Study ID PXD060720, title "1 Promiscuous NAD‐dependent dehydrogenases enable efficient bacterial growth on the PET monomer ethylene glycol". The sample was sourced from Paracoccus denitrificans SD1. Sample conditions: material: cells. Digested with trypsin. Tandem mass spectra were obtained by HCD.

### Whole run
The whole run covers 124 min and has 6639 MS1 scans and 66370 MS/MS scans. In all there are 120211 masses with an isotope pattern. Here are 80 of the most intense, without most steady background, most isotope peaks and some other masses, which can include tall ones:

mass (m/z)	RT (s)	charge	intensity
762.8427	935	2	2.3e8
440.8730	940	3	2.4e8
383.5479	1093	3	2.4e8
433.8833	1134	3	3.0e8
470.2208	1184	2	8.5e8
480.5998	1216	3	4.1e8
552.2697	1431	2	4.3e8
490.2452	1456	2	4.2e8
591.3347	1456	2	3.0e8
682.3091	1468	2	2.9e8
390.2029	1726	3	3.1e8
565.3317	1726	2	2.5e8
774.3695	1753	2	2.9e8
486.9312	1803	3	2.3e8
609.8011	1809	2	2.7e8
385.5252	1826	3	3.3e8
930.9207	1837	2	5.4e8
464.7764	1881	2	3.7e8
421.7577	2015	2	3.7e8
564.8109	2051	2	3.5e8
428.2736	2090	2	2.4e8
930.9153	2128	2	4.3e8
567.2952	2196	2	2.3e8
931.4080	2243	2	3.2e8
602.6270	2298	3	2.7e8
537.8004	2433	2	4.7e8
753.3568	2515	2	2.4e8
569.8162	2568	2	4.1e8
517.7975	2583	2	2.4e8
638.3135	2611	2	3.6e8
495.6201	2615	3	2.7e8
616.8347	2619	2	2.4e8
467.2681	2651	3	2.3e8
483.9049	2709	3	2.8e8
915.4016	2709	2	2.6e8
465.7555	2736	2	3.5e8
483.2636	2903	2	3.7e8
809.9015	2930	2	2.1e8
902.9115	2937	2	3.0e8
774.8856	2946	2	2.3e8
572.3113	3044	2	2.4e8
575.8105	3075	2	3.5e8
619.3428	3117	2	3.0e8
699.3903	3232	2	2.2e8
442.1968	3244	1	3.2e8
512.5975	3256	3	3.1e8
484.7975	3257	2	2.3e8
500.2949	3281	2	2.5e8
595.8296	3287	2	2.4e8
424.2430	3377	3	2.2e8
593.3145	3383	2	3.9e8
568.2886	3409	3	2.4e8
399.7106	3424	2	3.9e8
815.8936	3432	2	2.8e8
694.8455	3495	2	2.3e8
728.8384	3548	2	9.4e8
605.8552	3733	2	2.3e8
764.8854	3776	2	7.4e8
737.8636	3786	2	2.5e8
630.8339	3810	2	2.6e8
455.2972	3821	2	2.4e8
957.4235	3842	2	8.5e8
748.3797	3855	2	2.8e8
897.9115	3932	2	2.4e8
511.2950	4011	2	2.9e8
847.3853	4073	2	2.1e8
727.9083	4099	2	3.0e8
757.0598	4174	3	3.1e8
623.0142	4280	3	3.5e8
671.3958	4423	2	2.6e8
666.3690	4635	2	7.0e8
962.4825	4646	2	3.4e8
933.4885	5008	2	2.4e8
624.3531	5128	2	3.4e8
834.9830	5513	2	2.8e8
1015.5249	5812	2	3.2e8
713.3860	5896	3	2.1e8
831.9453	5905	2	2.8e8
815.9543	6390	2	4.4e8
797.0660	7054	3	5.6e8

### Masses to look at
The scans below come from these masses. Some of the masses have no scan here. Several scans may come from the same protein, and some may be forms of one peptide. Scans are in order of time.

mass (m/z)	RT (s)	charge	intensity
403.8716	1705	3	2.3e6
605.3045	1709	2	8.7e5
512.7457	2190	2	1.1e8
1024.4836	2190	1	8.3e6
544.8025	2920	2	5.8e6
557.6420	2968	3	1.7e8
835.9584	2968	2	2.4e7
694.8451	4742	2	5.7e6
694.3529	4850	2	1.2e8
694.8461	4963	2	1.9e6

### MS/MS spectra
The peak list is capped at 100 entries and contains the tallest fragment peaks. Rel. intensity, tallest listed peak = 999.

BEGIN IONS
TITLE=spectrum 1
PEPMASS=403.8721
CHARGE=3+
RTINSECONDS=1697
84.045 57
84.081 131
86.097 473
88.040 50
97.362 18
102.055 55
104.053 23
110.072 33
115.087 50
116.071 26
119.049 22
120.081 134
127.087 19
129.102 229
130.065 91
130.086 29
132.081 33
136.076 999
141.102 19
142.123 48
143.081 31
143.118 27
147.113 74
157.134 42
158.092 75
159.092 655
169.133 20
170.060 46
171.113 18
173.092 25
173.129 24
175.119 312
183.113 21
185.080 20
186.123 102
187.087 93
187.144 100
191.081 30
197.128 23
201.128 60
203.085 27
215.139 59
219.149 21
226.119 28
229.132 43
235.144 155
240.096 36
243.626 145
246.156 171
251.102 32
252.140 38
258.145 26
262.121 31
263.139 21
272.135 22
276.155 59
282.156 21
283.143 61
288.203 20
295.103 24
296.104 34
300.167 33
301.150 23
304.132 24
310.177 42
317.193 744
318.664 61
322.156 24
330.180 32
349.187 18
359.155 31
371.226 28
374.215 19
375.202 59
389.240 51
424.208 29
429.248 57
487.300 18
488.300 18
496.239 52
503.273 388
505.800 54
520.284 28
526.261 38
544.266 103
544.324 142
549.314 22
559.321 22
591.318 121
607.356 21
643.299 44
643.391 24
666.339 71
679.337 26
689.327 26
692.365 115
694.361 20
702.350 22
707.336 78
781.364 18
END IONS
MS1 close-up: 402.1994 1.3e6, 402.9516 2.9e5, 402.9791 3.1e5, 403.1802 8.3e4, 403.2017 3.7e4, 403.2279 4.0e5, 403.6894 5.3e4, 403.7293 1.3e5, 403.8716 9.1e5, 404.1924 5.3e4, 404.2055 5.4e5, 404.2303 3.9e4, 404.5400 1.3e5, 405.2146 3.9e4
Suggested sequence: GKGSVDYWAAR (confidence 99%)
Protein: Large ribosomal subunit protein uL16 (rplP, A1B034)
Peak annotations:
175.119 y1 +R
246.156 y2 +A
317.193 y3 +A
503.273 y4 +W
252.140 y4 2+
666.339 y5 +Y
781.364 y6 +D
186.123 b2 +GK
330.180 b4 +GS
429.248 b5 +V
707.336 b7 +DY
158.092 y1-NH3
229.132 y2-NH3
300.167 y3-NH3
243.626 y4-NH3 2+
226.119 b3-NH3
526.261 b6-H2O
689.327 b7-H2O
679.337 a7
115.087 internal-AA-CO
143.081 internal-AA
359.155 internal-GSVD
84.081 imm(K-NH3)
88.040 imm(D)
136.076 imm(Y)
159.092 imm(W)
Probably co-isolated: LTAMLEK [z=2] - y1 147.113, b2 215.139, y2 276.155, y3 389.240, y4 520.284, y5 591.318, y6 692.365

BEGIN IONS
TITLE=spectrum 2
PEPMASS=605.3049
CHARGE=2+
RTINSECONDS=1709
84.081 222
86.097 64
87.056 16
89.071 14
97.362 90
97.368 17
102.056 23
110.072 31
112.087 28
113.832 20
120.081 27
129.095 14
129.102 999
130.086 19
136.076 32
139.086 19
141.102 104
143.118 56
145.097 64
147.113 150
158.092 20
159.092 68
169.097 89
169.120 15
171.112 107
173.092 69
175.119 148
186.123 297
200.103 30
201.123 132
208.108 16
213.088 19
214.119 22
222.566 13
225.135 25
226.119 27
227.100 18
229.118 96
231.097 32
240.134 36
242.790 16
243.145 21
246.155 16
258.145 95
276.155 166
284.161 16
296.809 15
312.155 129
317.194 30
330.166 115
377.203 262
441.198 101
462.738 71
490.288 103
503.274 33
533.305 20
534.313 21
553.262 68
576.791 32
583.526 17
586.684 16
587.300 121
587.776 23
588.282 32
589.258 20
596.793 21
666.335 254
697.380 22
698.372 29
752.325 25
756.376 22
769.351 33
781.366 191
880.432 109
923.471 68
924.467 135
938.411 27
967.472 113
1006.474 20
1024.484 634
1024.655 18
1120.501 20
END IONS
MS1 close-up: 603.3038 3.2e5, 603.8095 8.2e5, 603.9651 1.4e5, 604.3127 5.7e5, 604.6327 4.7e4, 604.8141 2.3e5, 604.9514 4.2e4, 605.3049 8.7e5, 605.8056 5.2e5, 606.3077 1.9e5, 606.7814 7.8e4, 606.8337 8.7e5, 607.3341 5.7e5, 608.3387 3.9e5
The same neutral mass as scan 1, in a different charge state and at about the same time. Shared peaks include scan 1's b2, y1, y2, y3, y4, y5 and y6.
Suggested sequence: GKGSVDYWAAR (confidence 99%)
Protein: Large ribosomal subunit protein uL16 (rplP, A1B034)
Peak annotations:
175.119 y1 +R
246.155 y2 +A
317.194 y3 +A
503.274 y4 +W
666.335 y5 +Y
781.366 y6 +D
880.432 y7 +V
967.472 y8 +S
1024.484 y9 +G
576.791 y10 2+ +K
186.123 b2 +GK
243.145 b3 +G
158.092 y1-NH3
1006.474 y9-H2O
169.097 b2-NH3
225.135 b3-H2O
226.119 b3-NH3
596.793 prec-NH3 2+
84.081 imm(K-NH3)
112.087 imm(R-NH3)
136.076 imm(Y)
159.092 imm(W)

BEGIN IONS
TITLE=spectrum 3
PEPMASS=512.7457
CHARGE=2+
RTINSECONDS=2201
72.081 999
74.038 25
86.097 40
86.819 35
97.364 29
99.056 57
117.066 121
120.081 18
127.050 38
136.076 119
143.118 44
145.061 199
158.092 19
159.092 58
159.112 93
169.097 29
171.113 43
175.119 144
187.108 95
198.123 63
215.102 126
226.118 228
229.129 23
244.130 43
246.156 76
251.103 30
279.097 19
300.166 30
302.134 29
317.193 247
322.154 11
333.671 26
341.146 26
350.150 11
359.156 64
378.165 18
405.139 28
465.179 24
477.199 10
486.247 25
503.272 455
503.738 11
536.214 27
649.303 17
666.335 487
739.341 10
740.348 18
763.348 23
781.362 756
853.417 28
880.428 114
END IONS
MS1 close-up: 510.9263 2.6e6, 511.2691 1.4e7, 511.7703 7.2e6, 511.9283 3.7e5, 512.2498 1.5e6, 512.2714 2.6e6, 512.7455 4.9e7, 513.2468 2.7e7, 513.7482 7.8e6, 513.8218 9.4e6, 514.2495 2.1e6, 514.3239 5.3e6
Relative to scan 1, the neutral mass is about 185.12 Da lighter. Recurring here: scan 1's y1, y2, y3, y4, y5 and y6. Shifted by that mass: that scan's b4 to 145.061 (b2 here), b5 to 244.130 (b3 here).
Suggested sequence: GSVDYWAAR (confidence 99%)
Protein: Large ribosomal subunit protein uL16 (rplP, A1B034)
Peak annotations:
175.119 y1 +R
246.156 y2 +A
317.193 y3 +A
503.272 y4 +W
666.335 y5 +Y
333.671 y5 2+
781.362 y6 +D
880.428 y7 +V
145.061 b2 +GS
244.130 b3 +V
359.156 b4 +D
158.092 y1-NH3
229.129 y2-NH3
300.166 y3-NH3
486.247 y4-NH3
649.303 y5-NH3
763.348 y6-H2O
127.050 b2-H2O
226.118 b3-H2O
341.146 b4-H2O
117.066 a2
503.738 prec-H2O 2+
159.112 internal-SV-CO
169.097 internal-SV-H2O
187.108 internal-SV
215.102 internal-VD
251.103 internal-DY-CO
279.097 internal-DY
302.134 internal-SVD
322.154 internal-YW-CO
350.150 internal-YW
378.165 internal-VDY
465.179 internal-DYW
536.214 internal-DYWA
72.081 imm(V)
136.076 imm(Y)
159.092 imm(W)

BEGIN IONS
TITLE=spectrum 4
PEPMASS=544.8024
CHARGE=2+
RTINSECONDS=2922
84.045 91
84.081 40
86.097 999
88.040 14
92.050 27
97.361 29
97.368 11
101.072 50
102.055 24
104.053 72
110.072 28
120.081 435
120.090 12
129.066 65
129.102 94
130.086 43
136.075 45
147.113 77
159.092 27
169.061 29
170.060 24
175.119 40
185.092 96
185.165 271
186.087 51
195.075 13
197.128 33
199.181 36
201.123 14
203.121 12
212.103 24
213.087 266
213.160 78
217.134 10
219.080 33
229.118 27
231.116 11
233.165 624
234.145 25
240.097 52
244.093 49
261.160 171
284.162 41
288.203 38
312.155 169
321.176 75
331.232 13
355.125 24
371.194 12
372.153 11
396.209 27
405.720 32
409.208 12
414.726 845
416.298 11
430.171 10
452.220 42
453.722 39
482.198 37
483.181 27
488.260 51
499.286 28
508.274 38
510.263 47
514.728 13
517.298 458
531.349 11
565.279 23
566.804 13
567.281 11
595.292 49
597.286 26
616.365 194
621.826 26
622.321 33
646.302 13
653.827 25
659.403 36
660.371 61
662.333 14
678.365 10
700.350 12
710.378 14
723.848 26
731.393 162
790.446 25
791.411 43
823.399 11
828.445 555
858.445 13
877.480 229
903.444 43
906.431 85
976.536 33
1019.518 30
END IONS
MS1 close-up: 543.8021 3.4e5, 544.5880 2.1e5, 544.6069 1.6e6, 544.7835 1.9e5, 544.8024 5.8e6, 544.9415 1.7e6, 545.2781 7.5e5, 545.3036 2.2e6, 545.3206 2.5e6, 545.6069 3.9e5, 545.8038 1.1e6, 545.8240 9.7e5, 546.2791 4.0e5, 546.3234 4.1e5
Suggested sequence: IFPDVPVSSK (confidence 99%)
Protein: Large ribosomal subunit protein uL16 (rplP, A1B034)
Peak annotations:
147.113 y1 +K
234.145 y2 +S
321.176 y3 +S
517.298 y5 +PV
616.365 y6 +V
731.393 y7 +D
828.445 y8 +P
414.726 y8 2+
488.260 y9 2+ +F
261.160 b2 +IF
129.102 y1-H2O
130.086 y1-NH3
499.286 y5-H2O
405.720 y8-H2O 2+
233.165 a2
185.092 internal-PD-CO
197.128 internal-VP
213.087 internal-PD
284.162 internal-PVS
312.155 internal-PDV
371.194 internal-PVSS
409.208 internal-PDVP
508.274 internal-PDVPV
84.081 imm(K-NH3)
86.097 imm(L/I)
88.040 imm(D)
120.081 imm(F)

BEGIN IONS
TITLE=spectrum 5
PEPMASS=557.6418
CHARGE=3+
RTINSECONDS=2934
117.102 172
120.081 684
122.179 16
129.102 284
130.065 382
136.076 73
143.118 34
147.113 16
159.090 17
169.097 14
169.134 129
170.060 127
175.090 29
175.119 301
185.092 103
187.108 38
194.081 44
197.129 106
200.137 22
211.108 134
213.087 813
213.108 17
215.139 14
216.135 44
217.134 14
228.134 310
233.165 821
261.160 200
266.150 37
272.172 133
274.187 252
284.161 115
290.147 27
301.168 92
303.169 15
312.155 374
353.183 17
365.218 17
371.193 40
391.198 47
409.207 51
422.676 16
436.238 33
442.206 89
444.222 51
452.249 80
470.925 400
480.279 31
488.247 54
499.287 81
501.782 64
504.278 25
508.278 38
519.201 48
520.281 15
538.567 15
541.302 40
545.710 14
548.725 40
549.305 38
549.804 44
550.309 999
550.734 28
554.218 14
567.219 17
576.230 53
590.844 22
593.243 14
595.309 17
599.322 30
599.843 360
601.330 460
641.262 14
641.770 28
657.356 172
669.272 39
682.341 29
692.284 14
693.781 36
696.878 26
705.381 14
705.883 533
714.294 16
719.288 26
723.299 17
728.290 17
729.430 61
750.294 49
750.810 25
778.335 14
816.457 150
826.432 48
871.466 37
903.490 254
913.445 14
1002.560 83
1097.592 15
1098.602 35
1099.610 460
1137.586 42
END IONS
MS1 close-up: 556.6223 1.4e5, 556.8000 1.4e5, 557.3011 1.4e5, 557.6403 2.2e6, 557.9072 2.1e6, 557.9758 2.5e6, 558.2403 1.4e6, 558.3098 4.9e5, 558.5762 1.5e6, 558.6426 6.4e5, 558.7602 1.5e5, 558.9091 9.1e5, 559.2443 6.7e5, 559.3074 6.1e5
Relative to scan 4, this peptide measures about 582.31 Da heavier. Recurring here: that scan's b2. Moved by the same mass, divided by the ion's charge: scan 4's y1 to 729.430 (y6 here), y2 to 816.457 (y7 here), y3 to 903.490 (y8 here), y5 to 1099.610 (y10 here), y8 2+ to 705.883 (y13 2+ here).
Suggested sequence: IFPDVPVSSKPTEVR (confidence 99%)
Protein: Large ribosomal subunit protein uL16 (rplP, A1B034)
Peak annotations:
175.119 y1 +R
274.187 y2 +V
504.278 y4 +TE
601.330 y5 +P
301.168 y5 2+
729.430 y6 +K
365.218 y6 2+
816.457 y7 +S
903.490 y8 +S
452.249 y8 2+
1002.560 y9 +V
501.782 y9 2+
1099.610 y10 +P
550.309 y10 2+
599.843 y11 2+ +V
657.356 y12 2+ +D
705.883 y13 2+ +P
470.925 y13 3+
261.160 b2 +IF
541.302 y10-H2O 2+
590.844 y11-H2O 2+
696.878 y13-H2O 2+
233.165 a2
169.097 internal-VS-H2O
169.134 internal-VP-CO
185.092 internal-PD-CO
187.108 internal-VS
197.129 internal-VP
213.087 internal-PD
216.135 internal-SK
266.150 internal-PVS-H2O
284.161 internal-PVS
303.169 internal-SSK
312.155 internal-PDV
371.193 internal-PVSS
409.207 internal-PDVP
499.287 internal-PVSSK
508.278 internal-PDVPV
595.309 internal-PDVPVS
120.081 imm(F)

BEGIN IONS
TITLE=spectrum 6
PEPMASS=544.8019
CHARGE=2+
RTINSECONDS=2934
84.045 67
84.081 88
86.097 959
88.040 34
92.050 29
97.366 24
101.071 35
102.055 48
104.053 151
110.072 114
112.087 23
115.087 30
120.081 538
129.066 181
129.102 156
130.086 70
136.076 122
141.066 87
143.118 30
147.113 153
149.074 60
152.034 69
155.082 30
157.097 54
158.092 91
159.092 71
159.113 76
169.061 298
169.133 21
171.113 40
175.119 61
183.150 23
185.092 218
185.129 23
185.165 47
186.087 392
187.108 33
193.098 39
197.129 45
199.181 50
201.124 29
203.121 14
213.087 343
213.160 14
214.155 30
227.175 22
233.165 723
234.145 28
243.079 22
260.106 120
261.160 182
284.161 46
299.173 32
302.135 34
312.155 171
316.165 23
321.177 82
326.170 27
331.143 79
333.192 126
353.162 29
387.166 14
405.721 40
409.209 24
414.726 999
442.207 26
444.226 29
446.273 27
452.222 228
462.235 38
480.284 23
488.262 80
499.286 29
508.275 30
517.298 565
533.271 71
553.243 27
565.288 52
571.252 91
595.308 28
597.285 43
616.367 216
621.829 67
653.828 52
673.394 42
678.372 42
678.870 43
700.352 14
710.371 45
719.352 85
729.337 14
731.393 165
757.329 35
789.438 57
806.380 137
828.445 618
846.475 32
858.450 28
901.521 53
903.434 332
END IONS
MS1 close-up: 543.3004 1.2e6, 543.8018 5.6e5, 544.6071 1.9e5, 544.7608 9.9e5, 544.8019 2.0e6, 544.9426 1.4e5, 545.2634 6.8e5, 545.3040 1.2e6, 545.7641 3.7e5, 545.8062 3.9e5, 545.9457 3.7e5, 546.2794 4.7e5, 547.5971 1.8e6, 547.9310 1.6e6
The same precursor as scan 4 and at about the same time. The peaks in common include scan 4's y2, y3, y5, y6, y7, y8, y8 2+ and y9 2+.
Suggested sequence: IFPDVPVSSK (confidence 99%)
Protein: Large ribosomal subunit protein uL16 (rplP, A1B034)
Peak annotations:
147.113 y1 +K
234.145 y2 +S
321.177 y3 +S
517.298 y5 +PV
616.367 y6 +V
731.393 y7 +D
828.445 y8 +P
414.726 y8 2+
488.262 y9 2+ +F
261.160 b2 +IF
129.102 y1-H2O
130.086 y1-NH3
499.286 y5-H2O
405.721 y8-H2O 2+
233.165 a2
159.113 internal-VS-CO
169.133 internal-VP-CO
185.092 internal-PD-CO
187.108 internal-VS
197.129 internal-VP
213.087 internal-PD
284.161 internal-PVS
312.155 internal-PDV
409.209 internal-PDVP
508.275 internal-PDVPV
595.308 internal-PDVPVS
84.081 imm(K-NH3)
86.097 imm(L/I)
88.040 imm(D)
120.081 imm(F)

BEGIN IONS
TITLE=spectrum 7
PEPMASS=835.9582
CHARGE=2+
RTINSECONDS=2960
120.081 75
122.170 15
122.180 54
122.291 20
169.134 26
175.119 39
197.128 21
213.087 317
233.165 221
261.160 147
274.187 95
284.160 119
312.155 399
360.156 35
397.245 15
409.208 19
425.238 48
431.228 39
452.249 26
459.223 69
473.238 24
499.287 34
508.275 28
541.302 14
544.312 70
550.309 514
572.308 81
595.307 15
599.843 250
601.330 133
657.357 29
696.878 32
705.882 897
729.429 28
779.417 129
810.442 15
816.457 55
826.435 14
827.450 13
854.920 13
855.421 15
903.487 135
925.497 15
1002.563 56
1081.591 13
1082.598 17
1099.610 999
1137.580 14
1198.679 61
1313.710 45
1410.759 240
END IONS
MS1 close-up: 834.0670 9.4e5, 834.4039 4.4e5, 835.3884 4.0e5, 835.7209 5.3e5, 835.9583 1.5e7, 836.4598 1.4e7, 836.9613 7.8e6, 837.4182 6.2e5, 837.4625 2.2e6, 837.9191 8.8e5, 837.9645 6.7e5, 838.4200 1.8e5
Same neutral mass as scan 5, in a different charge state and at about the same time. The peaks in common include scan 5's y8, y8 2+, y9, y10, y10 2+, y11 2+, y12 2+ and y13 2+.
Suggested sequence: IFPDVPVSSKPTEVR (confidence 99%)
Protein: Large ribosomal subunit protein uL16 (rplP, A1B034)
Peak annotations:
175.119 y1 +R
274.187 y2 +V
601.330 y5 +PTE
729.429 y6 +K
816.457 y7 +S
903.487 y8 +S
452.249 y8 2+
1002.563 y9 +V
1099.610 y10 +P
550.309 y10 2+
1198.679 y11 +V
599.843 y11 2+
1313.710 y12 +D
657.357 y12 2+
1410.759 y13 +P
705.882 y13 2+
779.417 y14 2+ +F
261.160 b2 +IF
473.238 b4 +PD
572.308 b5 +V
1081.591 y10-H2O
541.302 y10-H2O 2+
696.878 y13-H2O 2+
233.165 a2
544.312 a5
827.450 prec-NH3 2+
169.134 internal-VP-CO
197.128 internal-VP
213.087 internal-PD
284.160 internal-PVS
312.155 internal-PDV
360.156 internal-FPD
409.208 internal-PDVP
459.223 internal-FPDV
499.287 internal-PVSSK
508.275 internal-PDVPV
595.307 internal-PDVPVS
120.081 imm(F)

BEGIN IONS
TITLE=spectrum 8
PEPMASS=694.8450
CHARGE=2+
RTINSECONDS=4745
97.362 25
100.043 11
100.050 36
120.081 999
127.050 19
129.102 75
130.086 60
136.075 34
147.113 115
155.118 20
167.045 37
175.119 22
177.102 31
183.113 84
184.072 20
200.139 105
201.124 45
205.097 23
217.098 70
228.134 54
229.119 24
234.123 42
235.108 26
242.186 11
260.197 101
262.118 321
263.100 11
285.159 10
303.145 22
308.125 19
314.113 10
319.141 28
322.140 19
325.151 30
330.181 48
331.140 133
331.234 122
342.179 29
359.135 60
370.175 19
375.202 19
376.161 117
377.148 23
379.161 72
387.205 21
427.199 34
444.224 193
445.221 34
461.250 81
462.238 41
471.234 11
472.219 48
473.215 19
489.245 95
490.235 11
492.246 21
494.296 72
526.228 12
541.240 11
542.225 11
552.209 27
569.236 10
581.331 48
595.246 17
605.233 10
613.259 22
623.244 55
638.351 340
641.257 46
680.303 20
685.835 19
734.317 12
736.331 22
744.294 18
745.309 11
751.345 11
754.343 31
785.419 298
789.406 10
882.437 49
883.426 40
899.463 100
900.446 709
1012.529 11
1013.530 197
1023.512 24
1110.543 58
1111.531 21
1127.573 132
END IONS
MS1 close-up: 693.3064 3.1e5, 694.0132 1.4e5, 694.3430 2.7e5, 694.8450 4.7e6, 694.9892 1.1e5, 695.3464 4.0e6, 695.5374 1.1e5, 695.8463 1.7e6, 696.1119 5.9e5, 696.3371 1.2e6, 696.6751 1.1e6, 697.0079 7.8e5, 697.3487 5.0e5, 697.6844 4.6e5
Suggested sequence: GGFNLN[Deamidated]FGSYALK (confidence 99%)
Protein: Large ribosomal subunit protein uL16 (rplP, A1B034)
Peak annotations:
147.113 y1 +K
260.197 y2 +L
331.234 y3 +A
494.296 y4 +Y
581.331 y5 +S
638.351 y6 +G
785.419 y7 +F
900.446 y8 +N[Deamidated]
1013.530 y9 +L
1127.573 y10 +N
262.118 b3 +GGF
376.161 b4 +N
489.245 b5 +L
751.345 b7 +N[Deamidated]F
129.102 y1-H2O
130.086 y1-NH3
242.186 y2-H2O
882.437 y8-H2O
883.426 y8-NH3
1110.543 y10-NH3
359.135 b4-NH3
471.234 b5-H2O
472.219 b5-NH3
734.317 b7-NH3
234.123 a3
461.250 a5
685.835 prec-H2O 2+
177.102 internal-GF-CO
200.139 internal-NL-CO
201.124 internal-LN[Deamidated]-CO
205.097 internal-GF
228.134 internal-NL
229.119 internal-LN[Deamidated]
235.108 internal-YA
263.100 internal-N[Deamidated]F
308.125 internal-GSY
319.141 internal-GFN
322.140 internal-SYA
375.202 internal-FNL
379.161 internal-GSYA
120.081 imm(F)
136.075 imm(Y)

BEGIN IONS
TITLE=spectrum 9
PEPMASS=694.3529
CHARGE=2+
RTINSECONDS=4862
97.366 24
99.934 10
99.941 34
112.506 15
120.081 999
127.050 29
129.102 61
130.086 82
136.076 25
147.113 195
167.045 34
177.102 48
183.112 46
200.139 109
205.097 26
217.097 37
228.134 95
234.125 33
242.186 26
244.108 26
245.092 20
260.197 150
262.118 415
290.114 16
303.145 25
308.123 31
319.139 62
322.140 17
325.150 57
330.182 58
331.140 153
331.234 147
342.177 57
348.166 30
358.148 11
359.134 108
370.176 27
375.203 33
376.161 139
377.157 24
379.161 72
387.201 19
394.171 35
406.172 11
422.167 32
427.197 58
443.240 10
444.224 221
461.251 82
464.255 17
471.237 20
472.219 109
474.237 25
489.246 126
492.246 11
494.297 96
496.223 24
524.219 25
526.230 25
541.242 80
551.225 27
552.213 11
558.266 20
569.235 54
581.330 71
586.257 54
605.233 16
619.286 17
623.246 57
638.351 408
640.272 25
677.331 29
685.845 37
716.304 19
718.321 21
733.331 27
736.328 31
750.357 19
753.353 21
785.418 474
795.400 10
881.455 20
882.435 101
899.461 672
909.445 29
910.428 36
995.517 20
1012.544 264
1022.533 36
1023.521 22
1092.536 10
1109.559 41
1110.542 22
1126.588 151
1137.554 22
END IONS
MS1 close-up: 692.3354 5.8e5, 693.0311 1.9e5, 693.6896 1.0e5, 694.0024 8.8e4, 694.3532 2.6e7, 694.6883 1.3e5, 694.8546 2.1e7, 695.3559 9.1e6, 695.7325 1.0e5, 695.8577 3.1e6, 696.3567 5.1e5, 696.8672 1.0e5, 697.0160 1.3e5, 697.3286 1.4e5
Relative to scan 8, the neutral mass is about 0.98 Da lighter. The peaks in common include scan 8's b5, y1, y2, y3, y4, y5, y6 and y7. Shifted by that mass: that scan's b7 to 750.357, y8 to 899.461, y9 to 1012.544, y10 to 1126.588.
Suggested sequence: GGFNLNFGSYALK (confidence 99%)
Protein: Large ribosomal subunit protein uL16 (rplP, A1B034)
Peak annotations:
147.113 y1 +K
260.197 y2 +L
331.234 y3 +A
494.297 y4 +Y
581.330 y5 +S
638.351 y6 +G
785.418 y7 +F
899.461 y8 +N
1012.544 y9 +L
1126.588 y10 +N
262.118 b3 +GGF
376.161 b4 +N
489.246 b5 +L
750.357 b7 +NF
129.102 y1-H2O
130.086 y1-NH3
242.186 y2-H2O
881.455 y8-H2O
882.435 y8-NH3
995.517 y9-NH3
1109.559 y10-NH3
244.108 b3-H2O
358.148 b4-H2O
359.134 b4-NH3
471.237 b5-H2O
472.219 b5-NH3
586.257 b6-NH3
733.331 b7-NH3
234.125 a3
348.166 a4
461.251 a5
685.845 prec-NH3 2+
177.102 internal-GF-CO
200.139 internal-NL-CO
205.097 internal-GF
228.134 internal-NL
290.114 internal-GSY-H2O
308.123 internal-GSY
319.139 internal-GFN
322.140 internal-SYA
342.177 internal-NLN
375.203 internal-FNL
379.161 internal-GSYA
406.172 internal-NFGS
120.081 imm(F)
136.076 imm(Y)

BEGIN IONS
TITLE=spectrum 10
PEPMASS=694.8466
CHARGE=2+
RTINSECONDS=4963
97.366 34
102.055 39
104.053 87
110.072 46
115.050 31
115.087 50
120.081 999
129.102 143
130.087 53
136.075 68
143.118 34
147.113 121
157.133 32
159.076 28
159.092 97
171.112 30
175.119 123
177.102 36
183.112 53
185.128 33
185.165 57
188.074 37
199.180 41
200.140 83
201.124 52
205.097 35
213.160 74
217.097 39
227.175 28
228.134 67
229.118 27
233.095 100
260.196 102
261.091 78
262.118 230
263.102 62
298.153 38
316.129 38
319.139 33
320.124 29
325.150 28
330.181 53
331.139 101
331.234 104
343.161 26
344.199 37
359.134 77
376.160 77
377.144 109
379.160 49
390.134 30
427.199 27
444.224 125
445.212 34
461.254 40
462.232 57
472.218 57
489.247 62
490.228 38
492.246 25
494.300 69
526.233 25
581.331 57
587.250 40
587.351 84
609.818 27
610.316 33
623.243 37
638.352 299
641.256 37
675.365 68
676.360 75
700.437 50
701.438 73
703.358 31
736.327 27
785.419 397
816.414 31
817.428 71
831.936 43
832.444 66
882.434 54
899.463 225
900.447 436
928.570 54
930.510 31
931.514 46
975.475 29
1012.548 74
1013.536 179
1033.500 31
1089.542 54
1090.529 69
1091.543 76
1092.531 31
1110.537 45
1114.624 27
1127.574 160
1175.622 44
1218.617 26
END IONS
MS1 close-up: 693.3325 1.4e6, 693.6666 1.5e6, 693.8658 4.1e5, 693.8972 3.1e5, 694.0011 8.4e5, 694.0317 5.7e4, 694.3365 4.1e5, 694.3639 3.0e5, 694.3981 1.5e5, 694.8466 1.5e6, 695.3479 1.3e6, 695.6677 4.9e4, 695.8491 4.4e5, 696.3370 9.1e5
Same precursor as scan 8, but 4 min later. Shared peaks include that scan's y3, y4, y5, y6, y7, y8, y9 and y10.
Suggested sequence: GGFNLN[Deamidated]FGSYALK (confidence 90%); else GGFN[Deamidated]LNFGSYALK (confidence 10%)
Protein: Large ribosomal subunit protein uL16 (rplP, A1B034)
Peak annotations for the first candidate:
147.113 y1 +K
260.196 y2 +L
331.234 y3 +A
494.300 y4 +Y
581.331 y5 +S
638.352 y6 +G
785.419 y7 +F
900.447 y8 +N[Deamidated]
1013.536 y9 +L
1127.574 y10 +N
115.050 b2 +GG
262.118 b3 +F
376.160 b4 +N
489.247 b5 +L
129.102 y1-H2O
130.087 y1-NH3
882.434 y8-H2O
1110.537 y10-NH3
359.134 b4-NH3
472.218 b5-NH3
587.250 b6-NH3
461.254 a5
157.133 internal-AL-CO
177.102 internal-GF-CO
185.128 internal-AL
200.140 internal-NL-CO
201.124 internal-LN[Deamidated]-CO
205.097 internal-GF
228.134 internal-NL
229.118 internal-LN[Deamidated]
263.102 internal-N[Deamidated]F
319.139 internal-GFN
320.124 internal-N[Deamidated]FG
343.161 internal-NLN[Deamidated]
379.160 internal-GSYA
490.228 internal-FNLN[Deamidated]
120.081 imm(F)
136.075 imm(Y)

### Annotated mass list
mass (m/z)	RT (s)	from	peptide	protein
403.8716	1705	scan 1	GKGSVDYWAAR	rplP
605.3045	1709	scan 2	GKGSVDYWAAR	rplP
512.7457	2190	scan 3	GSVDYWAAR	rplP
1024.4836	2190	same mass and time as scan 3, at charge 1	GSVDYWAAR	rplP
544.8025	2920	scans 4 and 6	IFPDVPVSSK	rplP
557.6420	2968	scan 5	IFPDVPVSSKPTEVR	rplP
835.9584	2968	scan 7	IFPDVPVSSKPTEVR	rplP
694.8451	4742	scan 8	GGFNLN[Deamidated]FGSYALK	rplP
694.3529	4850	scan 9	GGFNLNFGSYALK	rplP
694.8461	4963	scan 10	GGFNLN[Deamidated]FGSYALK (site uncertain)	rplP

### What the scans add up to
- Scans 1, 2, 3, 4, 5, 6, 7, 8, 9 and 10: 5 peptides of Large ribosomal subunit protein uL16 (rplP, A1B034). These scans cover residues 23-35, 68-82 and 86-96 of its 137 residues.